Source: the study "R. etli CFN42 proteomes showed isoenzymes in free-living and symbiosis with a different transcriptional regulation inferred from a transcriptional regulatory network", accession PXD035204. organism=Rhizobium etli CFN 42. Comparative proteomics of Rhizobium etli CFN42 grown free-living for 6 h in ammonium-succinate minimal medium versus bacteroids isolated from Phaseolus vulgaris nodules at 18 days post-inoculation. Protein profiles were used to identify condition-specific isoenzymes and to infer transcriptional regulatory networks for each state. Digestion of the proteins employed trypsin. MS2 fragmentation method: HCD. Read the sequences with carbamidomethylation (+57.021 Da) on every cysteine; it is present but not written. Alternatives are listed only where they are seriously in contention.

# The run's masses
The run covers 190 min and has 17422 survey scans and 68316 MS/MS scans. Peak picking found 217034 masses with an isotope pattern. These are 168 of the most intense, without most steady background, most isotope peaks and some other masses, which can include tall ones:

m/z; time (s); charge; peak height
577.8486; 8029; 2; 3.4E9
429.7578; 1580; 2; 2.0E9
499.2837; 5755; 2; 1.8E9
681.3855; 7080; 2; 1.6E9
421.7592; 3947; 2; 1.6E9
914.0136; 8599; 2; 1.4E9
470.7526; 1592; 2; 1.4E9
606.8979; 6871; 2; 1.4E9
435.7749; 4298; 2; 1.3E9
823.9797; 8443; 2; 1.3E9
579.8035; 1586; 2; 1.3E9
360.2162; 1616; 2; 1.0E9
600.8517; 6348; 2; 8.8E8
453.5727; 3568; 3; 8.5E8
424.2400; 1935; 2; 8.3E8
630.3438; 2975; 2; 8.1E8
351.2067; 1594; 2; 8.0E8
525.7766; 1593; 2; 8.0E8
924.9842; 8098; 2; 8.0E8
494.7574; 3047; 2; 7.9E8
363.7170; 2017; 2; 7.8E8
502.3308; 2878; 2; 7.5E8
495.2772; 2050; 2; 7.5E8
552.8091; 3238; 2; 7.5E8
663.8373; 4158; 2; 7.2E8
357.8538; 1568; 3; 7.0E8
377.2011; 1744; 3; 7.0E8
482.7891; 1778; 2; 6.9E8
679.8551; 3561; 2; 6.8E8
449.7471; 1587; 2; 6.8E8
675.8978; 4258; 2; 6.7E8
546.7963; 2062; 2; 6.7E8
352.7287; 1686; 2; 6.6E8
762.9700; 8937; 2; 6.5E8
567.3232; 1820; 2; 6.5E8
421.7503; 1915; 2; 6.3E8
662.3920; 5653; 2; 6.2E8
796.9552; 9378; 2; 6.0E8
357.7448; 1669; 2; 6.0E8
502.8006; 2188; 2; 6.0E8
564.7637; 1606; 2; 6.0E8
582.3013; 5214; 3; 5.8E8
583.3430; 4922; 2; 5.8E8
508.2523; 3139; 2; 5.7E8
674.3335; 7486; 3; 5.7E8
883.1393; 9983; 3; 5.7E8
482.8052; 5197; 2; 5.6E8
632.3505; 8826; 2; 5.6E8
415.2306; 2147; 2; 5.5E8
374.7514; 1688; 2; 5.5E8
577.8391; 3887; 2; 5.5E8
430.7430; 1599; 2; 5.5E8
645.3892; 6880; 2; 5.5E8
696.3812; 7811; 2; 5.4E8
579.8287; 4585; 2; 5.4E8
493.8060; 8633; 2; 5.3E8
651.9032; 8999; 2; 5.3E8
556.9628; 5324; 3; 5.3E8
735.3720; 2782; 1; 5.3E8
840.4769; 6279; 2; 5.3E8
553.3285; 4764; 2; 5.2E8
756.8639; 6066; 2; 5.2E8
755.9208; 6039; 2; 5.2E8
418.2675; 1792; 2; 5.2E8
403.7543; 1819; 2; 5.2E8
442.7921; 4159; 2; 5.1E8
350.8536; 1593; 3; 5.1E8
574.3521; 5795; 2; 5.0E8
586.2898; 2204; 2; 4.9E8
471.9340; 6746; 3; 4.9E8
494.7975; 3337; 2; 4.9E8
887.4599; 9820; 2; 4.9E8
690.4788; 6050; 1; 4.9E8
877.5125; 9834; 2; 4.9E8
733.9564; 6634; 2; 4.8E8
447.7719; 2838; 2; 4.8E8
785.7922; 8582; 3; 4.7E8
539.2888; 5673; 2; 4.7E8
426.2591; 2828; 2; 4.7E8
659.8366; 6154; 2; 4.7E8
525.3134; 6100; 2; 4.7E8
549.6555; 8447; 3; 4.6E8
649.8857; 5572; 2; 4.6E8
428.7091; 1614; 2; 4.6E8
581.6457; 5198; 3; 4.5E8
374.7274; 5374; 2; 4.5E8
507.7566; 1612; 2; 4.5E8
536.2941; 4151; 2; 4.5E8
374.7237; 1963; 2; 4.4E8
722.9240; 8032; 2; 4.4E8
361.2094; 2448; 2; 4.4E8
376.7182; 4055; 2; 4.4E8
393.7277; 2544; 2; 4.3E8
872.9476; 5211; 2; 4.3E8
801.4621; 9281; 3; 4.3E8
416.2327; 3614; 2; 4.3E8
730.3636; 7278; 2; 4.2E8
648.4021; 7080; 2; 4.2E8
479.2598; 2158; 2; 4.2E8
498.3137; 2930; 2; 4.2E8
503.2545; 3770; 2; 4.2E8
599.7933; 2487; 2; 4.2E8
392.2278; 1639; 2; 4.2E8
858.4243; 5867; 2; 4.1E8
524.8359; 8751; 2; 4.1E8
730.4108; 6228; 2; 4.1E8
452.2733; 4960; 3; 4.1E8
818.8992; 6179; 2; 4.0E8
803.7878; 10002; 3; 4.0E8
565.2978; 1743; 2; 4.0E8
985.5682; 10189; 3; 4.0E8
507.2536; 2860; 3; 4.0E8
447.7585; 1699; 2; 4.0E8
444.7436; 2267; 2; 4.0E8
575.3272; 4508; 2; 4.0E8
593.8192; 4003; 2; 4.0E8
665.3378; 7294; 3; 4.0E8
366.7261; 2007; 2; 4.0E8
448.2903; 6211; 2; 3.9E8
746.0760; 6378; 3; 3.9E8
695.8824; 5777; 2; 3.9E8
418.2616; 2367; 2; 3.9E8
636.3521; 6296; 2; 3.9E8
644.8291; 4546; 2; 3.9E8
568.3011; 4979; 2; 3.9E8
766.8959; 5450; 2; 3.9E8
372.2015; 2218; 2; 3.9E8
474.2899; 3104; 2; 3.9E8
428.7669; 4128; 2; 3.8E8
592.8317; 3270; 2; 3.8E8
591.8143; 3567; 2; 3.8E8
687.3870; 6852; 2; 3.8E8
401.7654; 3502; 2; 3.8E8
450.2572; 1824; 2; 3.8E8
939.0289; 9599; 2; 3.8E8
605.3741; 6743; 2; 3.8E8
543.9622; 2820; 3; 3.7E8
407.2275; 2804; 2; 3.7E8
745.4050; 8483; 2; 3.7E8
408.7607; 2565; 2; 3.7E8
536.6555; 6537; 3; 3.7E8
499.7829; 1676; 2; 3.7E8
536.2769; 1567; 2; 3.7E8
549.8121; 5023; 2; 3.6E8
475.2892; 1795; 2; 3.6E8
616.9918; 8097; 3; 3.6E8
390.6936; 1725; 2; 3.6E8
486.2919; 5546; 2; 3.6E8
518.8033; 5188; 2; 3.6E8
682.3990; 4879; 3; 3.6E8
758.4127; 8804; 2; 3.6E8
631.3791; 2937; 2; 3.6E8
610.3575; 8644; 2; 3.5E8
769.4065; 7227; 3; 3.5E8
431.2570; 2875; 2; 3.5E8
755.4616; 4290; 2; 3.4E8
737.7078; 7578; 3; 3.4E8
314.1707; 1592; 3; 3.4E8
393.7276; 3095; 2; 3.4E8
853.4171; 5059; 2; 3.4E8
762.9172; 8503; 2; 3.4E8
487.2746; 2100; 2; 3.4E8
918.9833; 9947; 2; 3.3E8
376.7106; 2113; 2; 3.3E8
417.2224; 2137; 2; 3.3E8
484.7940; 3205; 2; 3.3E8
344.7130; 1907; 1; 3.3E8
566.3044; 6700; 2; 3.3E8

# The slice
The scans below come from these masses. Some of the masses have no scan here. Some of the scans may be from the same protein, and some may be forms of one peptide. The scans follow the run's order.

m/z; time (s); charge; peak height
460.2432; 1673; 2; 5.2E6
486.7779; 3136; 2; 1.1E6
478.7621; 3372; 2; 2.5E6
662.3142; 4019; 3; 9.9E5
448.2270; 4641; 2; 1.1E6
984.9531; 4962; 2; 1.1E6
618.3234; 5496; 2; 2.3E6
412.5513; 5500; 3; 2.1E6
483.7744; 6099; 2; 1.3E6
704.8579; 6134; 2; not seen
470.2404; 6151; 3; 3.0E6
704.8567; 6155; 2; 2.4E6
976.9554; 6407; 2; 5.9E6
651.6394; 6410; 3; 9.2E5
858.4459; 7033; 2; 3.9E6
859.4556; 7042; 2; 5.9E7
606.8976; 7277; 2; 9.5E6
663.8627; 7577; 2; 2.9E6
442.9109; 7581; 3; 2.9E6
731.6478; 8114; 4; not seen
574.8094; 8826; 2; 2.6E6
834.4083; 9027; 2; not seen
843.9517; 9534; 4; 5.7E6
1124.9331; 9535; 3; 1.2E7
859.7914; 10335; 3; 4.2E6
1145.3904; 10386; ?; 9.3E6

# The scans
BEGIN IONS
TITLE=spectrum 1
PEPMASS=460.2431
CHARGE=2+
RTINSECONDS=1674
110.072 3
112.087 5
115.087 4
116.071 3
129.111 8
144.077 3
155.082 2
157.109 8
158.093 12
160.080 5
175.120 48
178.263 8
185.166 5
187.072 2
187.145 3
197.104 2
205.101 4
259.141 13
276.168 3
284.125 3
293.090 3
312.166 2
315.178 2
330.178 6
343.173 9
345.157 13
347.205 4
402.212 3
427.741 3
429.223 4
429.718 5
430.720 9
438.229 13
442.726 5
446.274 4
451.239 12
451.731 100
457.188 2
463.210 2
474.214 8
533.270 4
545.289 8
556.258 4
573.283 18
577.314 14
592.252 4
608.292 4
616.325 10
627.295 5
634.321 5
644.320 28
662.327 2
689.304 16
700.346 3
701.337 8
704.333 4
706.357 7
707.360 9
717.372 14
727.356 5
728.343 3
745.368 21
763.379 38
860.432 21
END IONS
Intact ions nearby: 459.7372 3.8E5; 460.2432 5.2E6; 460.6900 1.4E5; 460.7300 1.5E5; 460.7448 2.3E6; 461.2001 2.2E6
Interpreted peaks: 175.120 [y1], 276.168 [y2], 347.205 [y3], 446.274 [y4], 577.314 [y5], 706.357 [y6], 763.379 [y7], 343.173 [b3], 474.214 [b4], 573.283 [b5], 644.320 [b6], 745.368 [b7], 157.109 [y1-H2O], 158.093 [y1-NH3], 259.141 [y2-NH3], 330.178 [y3-NH3], 197.104 [b2-NH3], 457.188 [b4-NH3], 556.258 [b5-NH3], 627.295 [b6-NH3], 727.356 [b7-H2O], 728.343 [b7-NH3], 315.178 [a3], 545.289 [a5], 616.325 [a6], 717.372 [a7], 451.239 [p-H2O^2], 451.731 [p-NH3^2], 187.072 [GE internal], 112.087 [immonium R-NH3]
Proposed sequence: RGEMVATR
Match confidence: very strong

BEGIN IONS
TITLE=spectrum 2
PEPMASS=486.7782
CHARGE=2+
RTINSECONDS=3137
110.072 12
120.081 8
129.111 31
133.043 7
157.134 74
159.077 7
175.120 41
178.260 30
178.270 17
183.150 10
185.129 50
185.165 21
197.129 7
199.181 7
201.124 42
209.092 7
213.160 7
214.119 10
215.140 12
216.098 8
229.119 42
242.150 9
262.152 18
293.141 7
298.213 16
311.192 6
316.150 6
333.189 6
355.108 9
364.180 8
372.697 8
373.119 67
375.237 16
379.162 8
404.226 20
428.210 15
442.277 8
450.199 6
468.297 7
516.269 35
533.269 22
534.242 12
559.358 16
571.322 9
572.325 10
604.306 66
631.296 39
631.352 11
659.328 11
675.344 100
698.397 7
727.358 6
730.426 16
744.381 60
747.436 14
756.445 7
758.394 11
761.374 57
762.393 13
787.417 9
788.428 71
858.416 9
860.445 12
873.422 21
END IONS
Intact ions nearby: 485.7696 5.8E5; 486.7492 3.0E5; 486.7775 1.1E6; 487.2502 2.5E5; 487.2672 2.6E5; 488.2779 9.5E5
Interpreted peaks: 175.120 [y1], 333.189 [y3], 404.226 [y4], 533.269 [y5], 604.306 [y6], 675.344 [y7], 788.428 [y8], 185.129 [b2], 298.213 [b3], 157.134 [a2]
Proposed sequence: AIIAAEASAR
Match confidence: very strong
Probable second peptide in the scan: VEIDGHFR/2 at m/z 486.75, with 229.119 [b2], 516.269 [y4], 631.296 [y5], 744.381 [y6], 873.422 [y7]

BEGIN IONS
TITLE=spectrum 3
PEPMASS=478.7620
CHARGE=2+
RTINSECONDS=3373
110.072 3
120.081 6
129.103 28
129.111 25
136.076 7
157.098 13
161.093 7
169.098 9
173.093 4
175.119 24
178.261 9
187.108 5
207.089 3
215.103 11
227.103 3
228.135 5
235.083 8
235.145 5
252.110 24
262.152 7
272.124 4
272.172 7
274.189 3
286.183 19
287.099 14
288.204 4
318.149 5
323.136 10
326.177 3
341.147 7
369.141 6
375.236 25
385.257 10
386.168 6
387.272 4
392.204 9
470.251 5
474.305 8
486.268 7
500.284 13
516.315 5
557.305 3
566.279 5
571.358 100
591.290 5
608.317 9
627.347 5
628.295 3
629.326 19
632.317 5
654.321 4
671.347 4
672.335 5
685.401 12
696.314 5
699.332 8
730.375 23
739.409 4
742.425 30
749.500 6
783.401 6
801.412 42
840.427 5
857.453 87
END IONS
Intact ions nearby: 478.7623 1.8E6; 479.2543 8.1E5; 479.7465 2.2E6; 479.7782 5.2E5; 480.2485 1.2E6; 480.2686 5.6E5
Interpreted peaks: 175.119 [y1], 288.204 [y2], 375.236 [y3], 474.305 [y4], 571.358 [y5], 286.183 [y5^2], 685.401 [y6], 742.425 [y7], 857.453 [y8], 215.103 [b2], 272.124 [b3], 386.168 [b4], 840.427 [y8-NH3], 369.141 [b4-NH3], 187.108 [a2], 470.251 [p-NH3^2], 287.099 [N[Deamidated]GN internal]
Proposed sequence: VN[Deamidated]GNPVSIR
Match confidence: very strong

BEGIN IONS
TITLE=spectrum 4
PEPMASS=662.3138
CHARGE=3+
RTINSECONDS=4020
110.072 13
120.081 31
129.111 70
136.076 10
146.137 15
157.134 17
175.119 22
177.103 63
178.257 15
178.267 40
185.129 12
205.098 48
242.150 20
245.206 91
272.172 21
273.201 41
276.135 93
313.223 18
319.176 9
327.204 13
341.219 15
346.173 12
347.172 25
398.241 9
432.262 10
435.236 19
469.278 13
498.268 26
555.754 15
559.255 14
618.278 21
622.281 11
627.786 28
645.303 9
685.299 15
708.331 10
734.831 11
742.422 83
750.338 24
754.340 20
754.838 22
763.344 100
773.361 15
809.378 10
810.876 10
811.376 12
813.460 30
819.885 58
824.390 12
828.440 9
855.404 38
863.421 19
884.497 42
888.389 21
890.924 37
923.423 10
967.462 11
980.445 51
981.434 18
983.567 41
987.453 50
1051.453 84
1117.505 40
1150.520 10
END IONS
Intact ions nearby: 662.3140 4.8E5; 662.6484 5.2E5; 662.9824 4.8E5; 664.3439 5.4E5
Interpreted peaks: 175.119 [y1], 435.236 [y3], 708.331 [y6], 809.378 [y7], 923.423 [y8], 980.445 [y9], 1117.505 [y10], 559.255 [y10^2], 627.786 [y11^2], 685.299 [y12^2], 734.831 [y13^2], 763.344 [y14^2], 819.885 [y15^2], 855.404 [y16^2], 890.924 [y17^2], 205.098 [b2], 276.135 [b3], 347.172 [b4], 754.340 [y14-H2O^2], 754.838 [y14-NH3^2], 810.876 [y15-H2O^2], 811.376 [y15-NH3^2], 177.103 [a2], 319.176 [a4], 110.072 [immonium H], 120.081 [immonium F], 136.076 [immonium Y]
Proposed sequence: GFAALGVDHHGNTGSEPYR
Match confidence: very strong
Probable second peptide in the scan: IAGVVAAPASQLAR/2 at m/z 662.39, with 185.129 [b2], 242.150 [b3], 341.219 [b4], 742.422 [y7], 813.460 [y8], 884.497 [y9], 983.567 [y10]

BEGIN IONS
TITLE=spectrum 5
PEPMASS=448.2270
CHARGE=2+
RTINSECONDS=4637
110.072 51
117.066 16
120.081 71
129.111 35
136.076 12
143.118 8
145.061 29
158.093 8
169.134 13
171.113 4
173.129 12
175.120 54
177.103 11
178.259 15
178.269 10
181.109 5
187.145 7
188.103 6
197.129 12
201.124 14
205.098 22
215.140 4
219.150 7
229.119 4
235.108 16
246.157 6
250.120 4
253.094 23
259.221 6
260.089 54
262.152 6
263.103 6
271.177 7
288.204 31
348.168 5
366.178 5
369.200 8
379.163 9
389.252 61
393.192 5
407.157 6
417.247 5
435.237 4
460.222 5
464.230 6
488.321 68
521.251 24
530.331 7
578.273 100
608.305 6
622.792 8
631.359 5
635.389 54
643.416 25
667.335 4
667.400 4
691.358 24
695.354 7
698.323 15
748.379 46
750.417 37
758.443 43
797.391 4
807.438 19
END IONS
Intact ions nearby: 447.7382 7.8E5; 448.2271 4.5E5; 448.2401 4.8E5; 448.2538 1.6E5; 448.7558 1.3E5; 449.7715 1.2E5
Interpreted peaks: 175.120 [y1], 262.152 [y2], 393.192 [y3], 464.230 [y4], 521.251 [y5], 578.273 [y6], 691.358 [y7], 748.379 [y8], 205.098 [b2], 158.093 [y1-NH3], 366.178 [y8-NH3^2], 177.103 [a2], 120.081 [immonium F]
Proposed sequence: FGLGGAMSR
Match confidence: very strong
Probable second peptide in the scan: SGDFVTLR/2 at m/z 447.74, with 145.061 [b2], 260.089 [b3], 288.204 [y2], 389.252 [y3], 407.157 [b4], 488.321 [y4], 635.389 [y5], 750.417 [y6], 807.438 [y7]

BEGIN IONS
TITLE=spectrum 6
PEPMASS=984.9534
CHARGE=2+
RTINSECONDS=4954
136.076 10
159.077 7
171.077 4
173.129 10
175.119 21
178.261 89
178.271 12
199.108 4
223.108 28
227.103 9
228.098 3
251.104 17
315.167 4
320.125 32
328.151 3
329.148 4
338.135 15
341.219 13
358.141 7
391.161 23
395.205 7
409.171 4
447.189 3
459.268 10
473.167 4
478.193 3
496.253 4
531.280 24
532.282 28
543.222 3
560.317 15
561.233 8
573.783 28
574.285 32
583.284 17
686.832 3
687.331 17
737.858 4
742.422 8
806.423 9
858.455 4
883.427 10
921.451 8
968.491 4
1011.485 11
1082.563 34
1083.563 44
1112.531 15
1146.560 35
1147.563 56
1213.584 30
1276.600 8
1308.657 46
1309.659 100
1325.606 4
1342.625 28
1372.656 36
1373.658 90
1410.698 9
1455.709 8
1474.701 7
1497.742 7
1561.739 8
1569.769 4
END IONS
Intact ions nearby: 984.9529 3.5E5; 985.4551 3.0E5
Interpreted peaks: 175.119 [y1], 459.268 [y4], 560.317 [y5], 806.423 [y7], 921.451 [y8], 1146.560 [y10], 573.783 [y10^2], 1372.656 [y12], 686.832 [y12^2], 251.104 [b2], 338.135 [b3], 409.171 [b4], 742.422 [y7-CH4SO], 1082.563 [y10-CH4SO], 1308.657 [y12-CH4SO], 320.125 [b3-H2O], 391.161 [b4-H2O], 478.193 [b5-H2O], 223.108 [a2], 328.151 [TPE internal], 136.076 [immonium Y], 574.285 [y10^2 13C], 1083.563 [y10-CH4SO 13C]
Proposed sequence: SYSASTPEPQDM[Oxidation]VTGNIR
Match confidence: very strong

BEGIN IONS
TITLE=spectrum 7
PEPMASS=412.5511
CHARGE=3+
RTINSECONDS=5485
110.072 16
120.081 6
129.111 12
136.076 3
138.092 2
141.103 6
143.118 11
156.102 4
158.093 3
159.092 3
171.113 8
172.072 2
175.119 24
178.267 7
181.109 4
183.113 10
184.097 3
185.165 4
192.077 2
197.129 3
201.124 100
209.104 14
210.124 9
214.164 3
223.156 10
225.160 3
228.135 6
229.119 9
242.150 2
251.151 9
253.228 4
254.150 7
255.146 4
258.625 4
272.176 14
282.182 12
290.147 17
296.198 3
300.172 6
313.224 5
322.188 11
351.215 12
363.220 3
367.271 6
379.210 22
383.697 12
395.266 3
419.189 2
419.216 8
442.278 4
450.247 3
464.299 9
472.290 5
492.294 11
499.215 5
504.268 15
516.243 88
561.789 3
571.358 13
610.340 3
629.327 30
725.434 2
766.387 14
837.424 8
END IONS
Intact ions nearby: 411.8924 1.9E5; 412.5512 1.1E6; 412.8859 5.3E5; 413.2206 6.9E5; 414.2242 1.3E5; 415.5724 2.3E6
Interpreted peaks: 175.119 [y1], 290.147 [y2], 419.189 [y3], 516.243 [y4], 258.625 [y4^2], 629.327 [y5], 766.387 [y6], 383.697 [y6^2], 837.424 [y7], 419.216 [y7^2], 504.268 [y9^2], 229.119 [b2], 158.093 [y1-NH3], 499.215 [y4-NH3], 201.124 [a2], 143.118 [LG-CO internal], 171.113 [LG internal], 181.109 [AH-CO internal], 209.104 [AH internal], 223.156 [HI-CO internal], 242.150 [GLA internal], 251.151 [HI internal], 322.188 [LAH internal], 379.210 [GLAH internal], 110.072 [immonium H]
Proposed sequence: DLGLAHIPEDR
Match confidence: very strong

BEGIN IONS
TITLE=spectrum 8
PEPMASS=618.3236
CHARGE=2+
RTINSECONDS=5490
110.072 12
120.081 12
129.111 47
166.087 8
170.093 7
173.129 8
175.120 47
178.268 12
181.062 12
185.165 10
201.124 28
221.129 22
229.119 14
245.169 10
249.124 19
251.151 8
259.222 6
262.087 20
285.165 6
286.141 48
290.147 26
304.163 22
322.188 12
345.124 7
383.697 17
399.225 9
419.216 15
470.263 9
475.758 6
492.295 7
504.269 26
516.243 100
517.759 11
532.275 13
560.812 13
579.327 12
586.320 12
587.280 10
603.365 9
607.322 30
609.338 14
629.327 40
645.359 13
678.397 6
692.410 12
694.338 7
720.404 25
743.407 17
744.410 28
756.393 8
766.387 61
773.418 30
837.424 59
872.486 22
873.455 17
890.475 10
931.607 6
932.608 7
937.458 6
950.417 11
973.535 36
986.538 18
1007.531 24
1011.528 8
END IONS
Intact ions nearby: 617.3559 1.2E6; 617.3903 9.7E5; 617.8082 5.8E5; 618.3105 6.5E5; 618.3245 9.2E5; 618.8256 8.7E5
Same neutral mass as scan 7, at another charge and at about the same time. Shared peaks include that scan's y2, y4, y5, y6, y6^2, y7, y7^2 and y9^2.
Interpreted peaks: 175.120 [y1], 290.147 [y2], 516.243 [y4], 629.327 [y5], 766.387 [y6], 383.697 [y6^2], 837.424 [y7], 419.216 [y7^2], 475.758 [y8^2], 1007.531 [y9], 504.269 [y9^2], 560.812 [y10^2], 229.119 [b2], 286.141 [b3], 399.225 [b4], 470.263 [b5], 607.322 [b6], 304.163 [b6^2], 720.404 [b7], 201.124 [a2], 579.327 [a6], 692.410 [a7], 251.151 [HI internal], 322.188 [LAH internal], 110.072 [immonium H]
Proposed sequence: DLGLAHIPEDR
Match confidence: very strong

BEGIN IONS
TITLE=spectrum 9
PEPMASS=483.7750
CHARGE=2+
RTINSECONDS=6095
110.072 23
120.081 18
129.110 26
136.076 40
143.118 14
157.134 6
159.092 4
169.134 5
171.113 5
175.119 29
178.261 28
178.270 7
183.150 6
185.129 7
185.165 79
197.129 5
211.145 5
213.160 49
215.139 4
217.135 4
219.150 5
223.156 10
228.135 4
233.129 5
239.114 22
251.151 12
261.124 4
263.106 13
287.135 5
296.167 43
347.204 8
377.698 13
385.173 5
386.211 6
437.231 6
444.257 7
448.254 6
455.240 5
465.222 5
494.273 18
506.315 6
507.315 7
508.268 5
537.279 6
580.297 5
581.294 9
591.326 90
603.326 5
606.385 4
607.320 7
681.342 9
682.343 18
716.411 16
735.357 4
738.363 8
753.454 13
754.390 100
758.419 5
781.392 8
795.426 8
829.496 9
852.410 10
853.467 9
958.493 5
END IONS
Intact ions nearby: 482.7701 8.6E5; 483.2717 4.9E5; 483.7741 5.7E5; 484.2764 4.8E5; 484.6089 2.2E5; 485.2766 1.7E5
Interpreted peaks: 175.119 [y1], 347.204 [y3], 494.273 [y4], 591.326 [y5], 296.167 [y5^2], 754.390 [y6], 377.698 [y6^2], 213.160 [b2], 185.165 [a2], 233.129 [YP-CO internal], 261.124 [YP internal], 120.081 [immonium F], 136.076 [immonium Y]
Proposed sequence: LVYPFTAR
Match confidence: strong

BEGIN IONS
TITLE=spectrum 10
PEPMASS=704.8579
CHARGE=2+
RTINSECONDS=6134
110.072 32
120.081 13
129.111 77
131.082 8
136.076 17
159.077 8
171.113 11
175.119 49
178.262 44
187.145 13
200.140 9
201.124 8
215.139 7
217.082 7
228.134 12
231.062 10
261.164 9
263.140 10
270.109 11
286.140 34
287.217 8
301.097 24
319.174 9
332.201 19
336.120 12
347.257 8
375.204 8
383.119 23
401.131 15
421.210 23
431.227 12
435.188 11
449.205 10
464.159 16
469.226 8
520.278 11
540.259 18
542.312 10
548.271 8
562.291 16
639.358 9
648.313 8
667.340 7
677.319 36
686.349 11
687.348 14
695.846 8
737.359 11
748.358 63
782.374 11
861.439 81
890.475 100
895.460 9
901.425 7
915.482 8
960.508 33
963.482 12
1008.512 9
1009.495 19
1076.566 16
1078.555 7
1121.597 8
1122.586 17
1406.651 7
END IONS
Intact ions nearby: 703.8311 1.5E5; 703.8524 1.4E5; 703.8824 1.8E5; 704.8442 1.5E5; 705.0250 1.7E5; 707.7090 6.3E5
Interpreted peaks: 175.119 [y1], 469.226 [y3], 540.259 [y4], 677.319 [y5], 748.358 [y6], 861.439 [y7], 431.227 [y7^2], 960.508 [y8], 562.291 [y9^2], 648.313 [y11^2], 171.113 [b2], 286.140 [b3], 449.205 [b4], 548.271 [b5], 421.210 [a4], 520.278 [a5], 695.846 [p-H2O^2], 336.120 [GDY internal], 435.188 [GDYV internal], 110.072 [immonium H], 136.076 [immonium Y]
Proposed sequence: LGDYVLAHAYMR
Match confidence: very strong

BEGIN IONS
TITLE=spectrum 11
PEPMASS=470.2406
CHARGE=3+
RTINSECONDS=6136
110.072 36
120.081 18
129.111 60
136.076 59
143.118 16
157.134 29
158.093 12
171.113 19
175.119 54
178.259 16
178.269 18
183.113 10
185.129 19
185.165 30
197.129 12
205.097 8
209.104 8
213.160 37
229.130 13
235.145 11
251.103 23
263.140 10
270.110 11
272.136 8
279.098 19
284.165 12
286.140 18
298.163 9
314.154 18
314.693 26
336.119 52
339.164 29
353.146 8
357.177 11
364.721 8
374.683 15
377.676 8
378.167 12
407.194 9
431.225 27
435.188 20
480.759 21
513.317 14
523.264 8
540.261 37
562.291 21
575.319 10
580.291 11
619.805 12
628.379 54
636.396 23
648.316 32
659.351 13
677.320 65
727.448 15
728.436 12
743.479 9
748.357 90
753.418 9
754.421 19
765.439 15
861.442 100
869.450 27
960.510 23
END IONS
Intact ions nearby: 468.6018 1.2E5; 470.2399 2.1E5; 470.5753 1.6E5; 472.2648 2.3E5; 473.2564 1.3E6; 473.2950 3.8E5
Same neutral mass as scan 10, at another charge and at about the same time. Recurring here: that scan's y4, y5, y6, y7, y7^2, y8, y9^2 and y11^2.
Interpreted peaks: 175.119 [y1], 540.261 [y4], 677.320 [y5], 339.164 [y5^2], 748.357 [y6], 374.683 [y6^2], 861.442 [y7], 431.225 [y7^2], 960.510 [y8], 480.759 [y8^2], 562.291 [y9^2], 619.805 [y10^2], 648.316 [y11^2], 171.113 [b2], 286.140 [b3], 869.450 [b8], 158.093 [y1-NH3], 143.118 [a2], 157.134 [LA-CO internal], 185.129 [LA internal], 185.165 [VL-CO internal], 209.104 [AH internal], 213.160 [VL internal], 235.145 [YV-CO internal], 251.103 [DY-CO internal], 263.140 [YV internal], 279.098 [DY internal], 336.119 [GDY internal], 378.167 [DYV internal], 435.188 [GDYV internal], 110.072 [immonium H], 136.076 [immonium Y]
Proposed sequence: LGDYVLAHAYMR
Match confidence: very strong

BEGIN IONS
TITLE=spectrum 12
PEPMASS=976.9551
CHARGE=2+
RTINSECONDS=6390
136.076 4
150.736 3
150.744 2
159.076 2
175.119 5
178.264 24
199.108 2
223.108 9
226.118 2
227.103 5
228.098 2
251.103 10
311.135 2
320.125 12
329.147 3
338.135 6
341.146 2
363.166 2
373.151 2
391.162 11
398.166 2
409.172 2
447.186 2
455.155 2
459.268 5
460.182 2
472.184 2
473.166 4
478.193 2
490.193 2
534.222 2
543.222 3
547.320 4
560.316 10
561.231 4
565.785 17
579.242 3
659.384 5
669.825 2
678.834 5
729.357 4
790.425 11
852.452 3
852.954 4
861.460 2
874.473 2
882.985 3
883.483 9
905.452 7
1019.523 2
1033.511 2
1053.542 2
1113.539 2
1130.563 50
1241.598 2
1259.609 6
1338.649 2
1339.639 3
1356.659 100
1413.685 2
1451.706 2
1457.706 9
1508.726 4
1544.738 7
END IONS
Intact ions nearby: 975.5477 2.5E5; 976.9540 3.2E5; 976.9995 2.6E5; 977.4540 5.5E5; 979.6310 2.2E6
Against scan 6, the neutral mass is about 16.00 Da lighter. Recurring here: that scan's b2, b3, b4, y1, y4 and y5. Moved by the same mass, divided by the ion's charge: scan 6's y7 to 790.425, y8 to 905.452, y10 to 1130.563, y10^2 to 565.785, y12 to 1356.659.
Interpreted peaks: 175.119 [y1], 459.268 [y4], 560.316 [y5], 659.384 [y6], 790.425 [y7], 905.452 [y8], 1033.511 [y9], 1130.563 [y10], 565.785 [y10^2], 1259.609 [y11], 1356.659 [y12], 678.834 [y12^2], 1457.706 [y13], 729.357 [y13^2], 1544.738 [y14], 251.103 [b2], 338.135 [b3], 409.172 [b4], 1113.539 [y10-NH3], 1241.598 [y11-H2O], 1338.649 [y12-H2O], 1339.639 [y12-NH3], 669.825 [y12-H2O^2], 320.125 [b3-H2O], 391.162 [b4-H2O], 478.193 [b5-H2O], 579.242 [b6-H2O], 223.108 [a2], 159.076 [SA internal], 199.108 [TP internal], 226.118 [PQ internal], 227.103 [PE internal], 341.146 [PQD internal], 472.184 [PQDM internal], 136.076 [immonium Y]
Proposed sequence: SYSASTPEPQDMVTGNIR
Match confidence: very strong

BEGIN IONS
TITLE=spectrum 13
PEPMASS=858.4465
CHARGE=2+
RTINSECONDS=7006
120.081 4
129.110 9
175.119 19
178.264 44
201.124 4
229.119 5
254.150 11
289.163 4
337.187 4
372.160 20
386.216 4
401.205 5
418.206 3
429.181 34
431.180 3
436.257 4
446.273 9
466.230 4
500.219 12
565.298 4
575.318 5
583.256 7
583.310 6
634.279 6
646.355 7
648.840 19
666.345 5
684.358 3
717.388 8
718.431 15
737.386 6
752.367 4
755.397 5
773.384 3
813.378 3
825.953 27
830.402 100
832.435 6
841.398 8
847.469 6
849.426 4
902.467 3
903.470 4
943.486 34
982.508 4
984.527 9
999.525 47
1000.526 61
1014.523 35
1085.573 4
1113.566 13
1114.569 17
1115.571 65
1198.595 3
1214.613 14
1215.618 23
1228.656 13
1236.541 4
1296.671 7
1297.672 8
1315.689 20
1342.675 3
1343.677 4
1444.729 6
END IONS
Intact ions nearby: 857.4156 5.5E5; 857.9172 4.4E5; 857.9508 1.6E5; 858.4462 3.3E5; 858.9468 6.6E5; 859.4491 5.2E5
Interpreted peaks: 175.119 [y1], 289.163 [y2], 418.206 [y3], 634.279 [y5], 830.402 [y7], 943.486 [y8], 1014.523 [y9], 1115.571 [y10], 1228.656 [y11], 1315.689 [y12], 1444.729 [y13], 401.205 [b4], 813.378 [y7-NH3], 1297.672 [y12-H2O], 254.150 [b3-H2O], 583.310 [b6-H2O], 684.358 [b7-H2O], 755.397 [b8-H2O], 201.124 [TV internal], 229.119 [VE internal]
Proposed sequence: ATVESLTALPVSEENR
Match confidence: very strong

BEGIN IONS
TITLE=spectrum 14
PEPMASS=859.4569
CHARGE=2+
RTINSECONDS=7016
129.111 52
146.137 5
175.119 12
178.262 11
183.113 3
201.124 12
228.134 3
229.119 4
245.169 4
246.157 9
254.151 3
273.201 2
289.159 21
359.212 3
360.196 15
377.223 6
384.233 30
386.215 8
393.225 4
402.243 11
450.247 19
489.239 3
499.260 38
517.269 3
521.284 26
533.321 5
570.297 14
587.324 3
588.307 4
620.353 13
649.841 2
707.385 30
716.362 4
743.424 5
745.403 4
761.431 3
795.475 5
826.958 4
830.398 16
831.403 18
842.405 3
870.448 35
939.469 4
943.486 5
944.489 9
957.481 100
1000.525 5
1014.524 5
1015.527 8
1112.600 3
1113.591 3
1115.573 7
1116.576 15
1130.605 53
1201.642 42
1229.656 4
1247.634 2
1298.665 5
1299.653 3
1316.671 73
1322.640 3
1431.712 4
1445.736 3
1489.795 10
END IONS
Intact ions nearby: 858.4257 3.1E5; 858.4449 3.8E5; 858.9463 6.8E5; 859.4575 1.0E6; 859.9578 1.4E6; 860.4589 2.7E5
Interpreted peaks: 175.119 [y1], 289.159 [y2], 830.398 [y7], 943.486 [y8], 1014.524 [y9], 1115.573 [y10], 649.841 [y12-NH3^2], 254.151 [b3-H2O], 831.403 [y7 13C], 944.489 [y8 13C], 1015.527 [y9 13C], 1116.576 [y10 13C]
Proposed sequence: ATVESLTALPVSEENR as its M+2 isotope
Match confidence: weak

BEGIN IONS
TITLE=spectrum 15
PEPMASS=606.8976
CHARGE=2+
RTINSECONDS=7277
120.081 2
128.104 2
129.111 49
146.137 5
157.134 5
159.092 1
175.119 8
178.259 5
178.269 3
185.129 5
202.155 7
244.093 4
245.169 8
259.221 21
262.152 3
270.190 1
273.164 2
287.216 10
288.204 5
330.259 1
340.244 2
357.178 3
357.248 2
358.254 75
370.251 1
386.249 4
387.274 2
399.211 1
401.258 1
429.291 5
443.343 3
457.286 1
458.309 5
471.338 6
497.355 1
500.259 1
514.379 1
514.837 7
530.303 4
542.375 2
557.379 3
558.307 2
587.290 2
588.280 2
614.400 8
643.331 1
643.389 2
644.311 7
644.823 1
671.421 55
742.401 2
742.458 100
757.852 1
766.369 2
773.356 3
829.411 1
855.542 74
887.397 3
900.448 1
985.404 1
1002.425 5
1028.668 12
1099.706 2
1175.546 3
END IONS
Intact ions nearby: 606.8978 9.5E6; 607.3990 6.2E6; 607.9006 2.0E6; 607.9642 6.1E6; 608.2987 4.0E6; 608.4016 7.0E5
Interpreted peaks: -
Proposed sequence: none found

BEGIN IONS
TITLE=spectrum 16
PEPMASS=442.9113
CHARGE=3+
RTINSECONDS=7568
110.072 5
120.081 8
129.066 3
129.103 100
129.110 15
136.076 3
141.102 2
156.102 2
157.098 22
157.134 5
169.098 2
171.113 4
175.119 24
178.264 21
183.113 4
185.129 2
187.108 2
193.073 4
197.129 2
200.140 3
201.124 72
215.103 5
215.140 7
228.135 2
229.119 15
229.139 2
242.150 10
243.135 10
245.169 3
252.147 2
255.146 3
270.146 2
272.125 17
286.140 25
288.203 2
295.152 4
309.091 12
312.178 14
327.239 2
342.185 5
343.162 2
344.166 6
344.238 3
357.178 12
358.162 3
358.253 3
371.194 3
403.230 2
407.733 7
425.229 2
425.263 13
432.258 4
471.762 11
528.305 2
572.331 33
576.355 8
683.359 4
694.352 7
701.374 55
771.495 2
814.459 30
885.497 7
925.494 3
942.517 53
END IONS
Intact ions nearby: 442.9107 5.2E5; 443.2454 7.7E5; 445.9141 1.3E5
Interpreted peaks: 175.119 [y1], 312.178 [y2], 425.263 [y3], 572.331 [y4], 701.374 [y5], 814.459 [y6], 407.733 [y6^2], 885.497 [y7], 942.517 [y8], 471.762 [y8^2], 528.305 [y9^2], 157.098 [b2], 272.125 [b3], 295.152 [y2-NH3], 683.359 [y5-H2O], 342.185 [y5-H2O^2], 925.494 [y8-NH3], 129.103 [a2], 129.066 [GA internal], 157.134 [AI-CO internal], 171.113 [IG internal], 185.129 [AI internal], 187.108 [VD-CO internal], 201.124 [DI-CO internal], 215.103 [VD internal], 215.140 [IE-CO internal], 229.119 [DI internal], 242.150 [IGA internal], 243.135 [IE internal], 286.140 [DIG internal], 357.178 [DIGA internal], 371.194 [GAIE internal], 110.072 [immonium H], 120.081 [immonium F]
Proposed sequence: GVDIGAIEFIHR
Match confidence: very strong

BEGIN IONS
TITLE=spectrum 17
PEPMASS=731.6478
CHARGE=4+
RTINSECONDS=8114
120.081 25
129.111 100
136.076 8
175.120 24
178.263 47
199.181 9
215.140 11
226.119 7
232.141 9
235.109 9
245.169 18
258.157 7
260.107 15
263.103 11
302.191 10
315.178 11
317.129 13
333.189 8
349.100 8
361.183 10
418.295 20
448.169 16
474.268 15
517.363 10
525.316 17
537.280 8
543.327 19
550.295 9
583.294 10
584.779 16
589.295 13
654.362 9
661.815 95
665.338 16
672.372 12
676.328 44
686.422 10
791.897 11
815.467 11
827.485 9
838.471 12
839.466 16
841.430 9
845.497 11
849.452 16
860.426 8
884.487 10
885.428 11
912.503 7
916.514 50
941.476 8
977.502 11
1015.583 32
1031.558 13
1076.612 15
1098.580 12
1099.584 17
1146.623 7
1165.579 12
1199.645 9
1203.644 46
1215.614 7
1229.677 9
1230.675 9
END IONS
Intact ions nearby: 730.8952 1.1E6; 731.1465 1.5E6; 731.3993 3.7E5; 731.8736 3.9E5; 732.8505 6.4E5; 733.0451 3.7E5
Interpreted peaks: -
Proposed sequence: unassigned

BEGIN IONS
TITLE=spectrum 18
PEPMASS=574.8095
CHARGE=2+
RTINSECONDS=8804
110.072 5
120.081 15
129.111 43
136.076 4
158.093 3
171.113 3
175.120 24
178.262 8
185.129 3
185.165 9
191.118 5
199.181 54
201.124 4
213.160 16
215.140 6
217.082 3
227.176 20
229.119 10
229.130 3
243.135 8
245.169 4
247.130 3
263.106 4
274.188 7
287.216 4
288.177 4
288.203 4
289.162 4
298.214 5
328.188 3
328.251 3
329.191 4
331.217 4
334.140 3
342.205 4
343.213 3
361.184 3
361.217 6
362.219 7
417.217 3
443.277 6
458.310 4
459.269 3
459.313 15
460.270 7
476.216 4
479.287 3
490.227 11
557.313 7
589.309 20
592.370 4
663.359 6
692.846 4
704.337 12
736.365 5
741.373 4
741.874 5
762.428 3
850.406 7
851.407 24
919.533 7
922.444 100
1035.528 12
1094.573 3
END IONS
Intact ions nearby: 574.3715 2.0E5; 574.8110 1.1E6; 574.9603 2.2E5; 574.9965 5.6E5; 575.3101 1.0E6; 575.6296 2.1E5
Interpreted peaks: 175.120 [y1], 274.188 [y2], 589.309 [y4], 704.337 [y5], 851.407 [y6], 922.444 [y7], 1035.528 [y8], 227.176 [b2], 298.214 [b3], 158.093 [y1-NH3], 199.181 [a2], 185.129 [IA internal], 201.124 [EV-CO internal], 229.119 [EV internal], 334.140 [AFD internal], 120.081 [immonium F]
Proposed sequence: IIAFDWEVR
Match confidence: very strong

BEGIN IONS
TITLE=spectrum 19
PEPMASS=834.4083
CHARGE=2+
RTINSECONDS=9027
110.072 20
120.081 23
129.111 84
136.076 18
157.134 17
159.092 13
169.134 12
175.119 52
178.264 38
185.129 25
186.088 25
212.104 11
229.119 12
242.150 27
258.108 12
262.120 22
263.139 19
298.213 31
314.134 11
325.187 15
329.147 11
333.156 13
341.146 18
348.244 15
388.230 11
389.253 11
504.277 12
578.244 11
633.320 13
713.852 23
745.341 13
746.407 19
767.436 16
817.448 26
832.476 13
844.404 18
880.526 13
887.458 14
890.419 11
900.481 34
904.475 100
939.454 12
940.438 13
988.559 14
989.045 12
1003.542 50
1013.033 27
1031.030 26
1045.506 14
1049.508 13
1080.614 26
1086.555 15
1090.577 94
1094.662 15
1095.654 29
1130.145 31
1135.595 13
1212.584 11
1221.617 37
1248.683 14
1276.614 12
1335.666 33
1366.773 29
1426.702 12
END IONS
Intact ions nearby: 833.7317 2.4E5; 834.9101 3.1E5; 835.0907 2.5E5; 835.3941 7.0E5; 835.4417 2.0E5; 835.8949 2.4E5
Interpreted peaks: 175.119 [y1], 389.253 [y3], 504.277 [y4], 633.320 [y5], 746.407 [y6], 817.448 [y7], 904.475 [y8], 1003.542 [y9], 1090.577 [y10], 1221.617 [y11], 1335.666 [y12], 186.088 [b2], 333.156 [b3], 578.244 [b5], 120.081 [immonium F]
Proposed sequence: ANFNMSVSALEDTIR
Match confidence: very strong
Probable second peptide in the scan: NEPGADWPLDELASR/2 at m/z 835.39, with 341.146 [b3], 900.481 [y8], 1086.555 [y9], 1426.702 [y13]

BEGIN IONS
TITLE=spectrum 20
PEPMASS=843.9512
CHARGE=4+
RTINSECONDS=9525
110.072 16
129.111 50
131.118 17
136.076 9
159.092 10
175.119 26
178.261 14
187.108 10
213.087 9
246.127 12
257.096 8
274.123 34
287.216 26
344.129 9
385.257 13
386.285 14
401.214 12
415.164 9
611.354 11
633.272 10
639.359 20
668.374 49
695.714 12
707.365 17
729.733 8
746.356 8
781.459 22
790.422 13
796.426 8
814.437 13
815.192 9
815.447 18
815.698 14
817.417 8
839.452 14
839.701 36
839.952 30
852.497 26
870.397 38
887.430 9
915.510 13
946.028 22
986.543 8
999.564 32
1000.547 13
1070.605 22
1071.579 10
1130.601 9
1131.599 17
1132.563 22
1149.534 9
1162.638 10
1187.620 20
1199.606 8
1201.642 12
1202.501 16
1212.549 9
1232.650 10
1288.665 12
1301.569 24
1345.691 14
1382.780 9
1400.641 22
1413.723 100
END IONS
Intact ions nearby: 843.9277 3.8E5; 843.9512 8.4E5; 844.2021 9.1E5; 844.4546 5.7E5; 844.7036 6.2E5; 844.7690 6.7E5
Interpreted peaks: 175.119 [y1], 915.510 [y8], 986.543 [y9], 1130.601 [y11], 1187.620 [y12], 1288.665 [y13], 1345.691 [y14], 815.192 [y31^4], 946.028 [b17^2], 695.714 [b19^3], 796.426 [b23^3], 839.452 [p-H2O^4], 839.701 [p-NH3^4], 110.072 [immonium H], 136.076 [immonium Y], 159.092 [immonium W], 815.447 [y31^4 13C], 815.698 [y31^4 13C2], 839.952 [p-NH3^4 13C]
Proposed sequence: DAPIRPSDRPYPLVLLSHGTGGSAAGLEWLAR
Match confidence: strong
Probable second peptide in the scan: LCPDMAFAIGPLPER/2 at m/z 843.92, with 274.123 [b2], 401.214 [y3], 611.354 [y5], 668.374 [y6], 781.459 [y7], 852.497 [y8], 999.564 [y9], 1070.605 [y10], 1201.642 [y11], 1413.723 [y13]

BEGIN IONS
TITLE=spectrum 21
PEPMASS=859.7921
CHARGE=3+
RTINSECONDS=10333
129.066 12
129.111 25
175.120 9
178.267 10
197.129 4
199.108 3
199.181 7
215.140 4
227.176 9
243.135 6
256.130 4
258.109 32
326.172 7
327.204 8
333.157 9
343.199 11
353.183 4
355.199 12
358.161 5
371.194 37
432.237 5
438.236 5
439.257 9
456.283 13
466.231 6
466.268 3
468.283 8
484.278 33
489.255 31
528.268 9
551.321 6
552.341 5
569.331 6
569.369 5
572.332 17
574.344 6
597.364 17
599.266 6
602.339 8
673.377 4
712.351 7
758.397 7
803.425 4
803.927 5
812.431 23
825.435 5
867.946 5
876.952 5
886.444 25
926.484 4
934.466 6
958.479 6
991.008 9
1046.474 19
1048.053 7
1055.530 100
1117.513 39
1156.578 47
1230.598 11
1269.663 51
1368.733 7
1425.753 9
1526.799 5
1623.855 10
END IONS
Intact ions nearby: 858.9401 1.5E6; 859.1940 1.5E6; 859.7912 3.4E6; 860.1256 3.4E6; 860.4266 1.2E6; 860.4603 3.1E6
Interpreted peaks: 175.120 [y1], 572.332 [y4], 758.397 [y6], 958.479 [y8], 1055.530 [y9], 528.268 [y9^2], 1156.578 [y10], 1269.663 [y11], 1368.733 [y12], 1425.753 [y13], 1526.799 [y14], 1623.855 [y15], 812.431 [y15^2], 876.952 [y16^2], 934.466 [y17^2], 991.008 [y18^2], 129.066 [b2], 258.109 [b3], 371.194 [b4], 484.278 [b5], 597.364 [b6], 803.425 [y15-H2O^2], 867.946 [y16-H2O^2], 353.183 [b4-H2O], 466.268 [b5-H2O], 343.199 [a4], 456.283 [a5], 569.369 [a6], 197.129 [LT-H2O internal], 199.108 [PT internal], 199.181 [IL-CO internal], 215.140 [LT internal], 227.176 [IL internal], 243.135 [EI internal], 256.130 [PTG internal], 355.199 [PTGV internal], 358.161 [LDE internal], 468.283 [PTGVL internal], 569.331 [PTGVLT internal], 803.927 [y15-H2O^2 13C]
Proposed sequence: GAEILILDEPTGVLTPAEADHLFR
Match confidence: very strong

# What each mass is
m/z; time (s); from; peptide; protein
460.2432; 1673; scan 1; RGEMVATR; Probable sugar ABC transporter, ATP-binding protein (Q2KDS4)
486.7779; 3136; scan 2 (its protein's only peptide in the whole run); AIIAAEASAR; Hypothetical conserved protein (Q2KB09) (rests on one peptide)
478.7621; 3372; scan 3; VN[Deamidated]GNPVSIR; Probable sugar ABC transporter, ATP-binding protein (Q2KDS4)
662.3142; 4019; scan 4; GFAALGVDHHGNTGSEPYR; Hypothetical conserved protein (Q2K9N8)
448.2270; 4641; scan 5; FGLGGAMSR; mcpX2
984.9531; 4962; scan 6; SYSASTPEPQDM[Oxidation]VTGNIR; Hypothetical conserved protein (Q2K041)
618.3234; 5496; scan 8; DLGLAHIPEDR; Probable sugar ABC transporter, ATP-binding protein (Q2KDS4)
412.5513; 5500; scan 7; DLGLAHIPEDR; Probable sugar ABC transporter, ATP-binding protein (Q2KDS4)
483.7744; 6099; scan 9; LVYPFTAR; mcpX2
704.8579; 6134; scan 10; LGDYVLAHAYMR; amn
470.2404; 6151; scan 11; LGDYVLAHAYMR; amn
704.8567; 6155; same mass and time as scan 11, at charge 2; LGDYVLAHAYMR; amn
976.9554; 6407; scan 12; SYSASTPEPQDMVTGNIR; Hypothetical conserved protein (Q2K041)
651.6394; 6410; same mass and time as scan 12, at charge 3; SYSASTPEPQDMVTGNIR; Hypothetical conserved protein (Q2K041)
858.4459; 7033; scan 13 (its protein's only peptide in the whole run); ATVESLTALPVSEENR; Chemotaxis sensory transducer protein (Q2K4F5) (rests on one peptide)
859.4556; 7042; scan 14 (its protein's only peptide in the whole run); ATVESLTALPVSEENR as its M+2 isotope (uncertain); Chemotaxis sensory transducer protein (Q2K4F5), if the peptide is right (rests on one peptide)
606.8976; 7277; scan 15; not assigned; -
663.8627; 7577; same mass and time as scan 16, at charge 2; GVDIGAIEFIHR; Probable sugar ABC transporter, ATP-binding protein (Q2KDS4)
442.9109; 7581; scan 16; GVDIGAIEFIHR; Probable sugar ABC transporter, ATP-binding protein (Q2KDS4)
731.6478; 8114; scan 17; not assigned; -
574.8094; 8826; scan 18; IIAFDWEVR; Hypothetical conserved protein (Q2K041)
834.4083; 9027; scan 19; ANFNMSVSALEDTIR; mcpX2
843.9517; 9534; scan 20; DAPIRPSDRPYPLVLLSHGTGGSAAGLEWLAR; Hypothetical conserved protein (Q2K9N8)
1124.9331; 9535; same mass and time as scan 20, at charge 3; DAPIRPSDRPYPLVLLSHGTGGSAAGLEWLAR; Hypothetical conserved protein (Q2K9N8)
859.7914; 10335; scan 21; GAEILILDEPTGVLTPAEADHLFR; Probable sugar ABC transporter, ATP-binding protein (Q2KDS4)
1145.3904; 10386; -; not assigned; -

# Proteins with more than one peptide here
- Scans 1, 3, 7, 8, 16 and 21: 5 peptides of Probable sugar ABC transporter, ATP-binding protein (RHE_CH00188, Q2KDS4). These scans cover residues 65-73, 160-183, 217-224, 333-343 and 433-444 of its 503 residues.
- Scans 4 and 20: 2 peptides of Hypothetical conserved protein (RHE_CH01649, Q2K9N8). These scans cover residues 57-88 and 94-112 of its 339 residues.
- Scans 5, 9 and 19: 3 peptides of Methyl-accepting chemotaxis protein (mcpX2, Q2KBK1). These scans cover residues 270-277, 445-459 and 706-714 of its 726 residues.
- Scans 6, 12 and 18: 2 peptides of Hypothetical conserved protein (RHE_PE00046, Q2K041). These scans cover residues 55-81 of its 159 residues.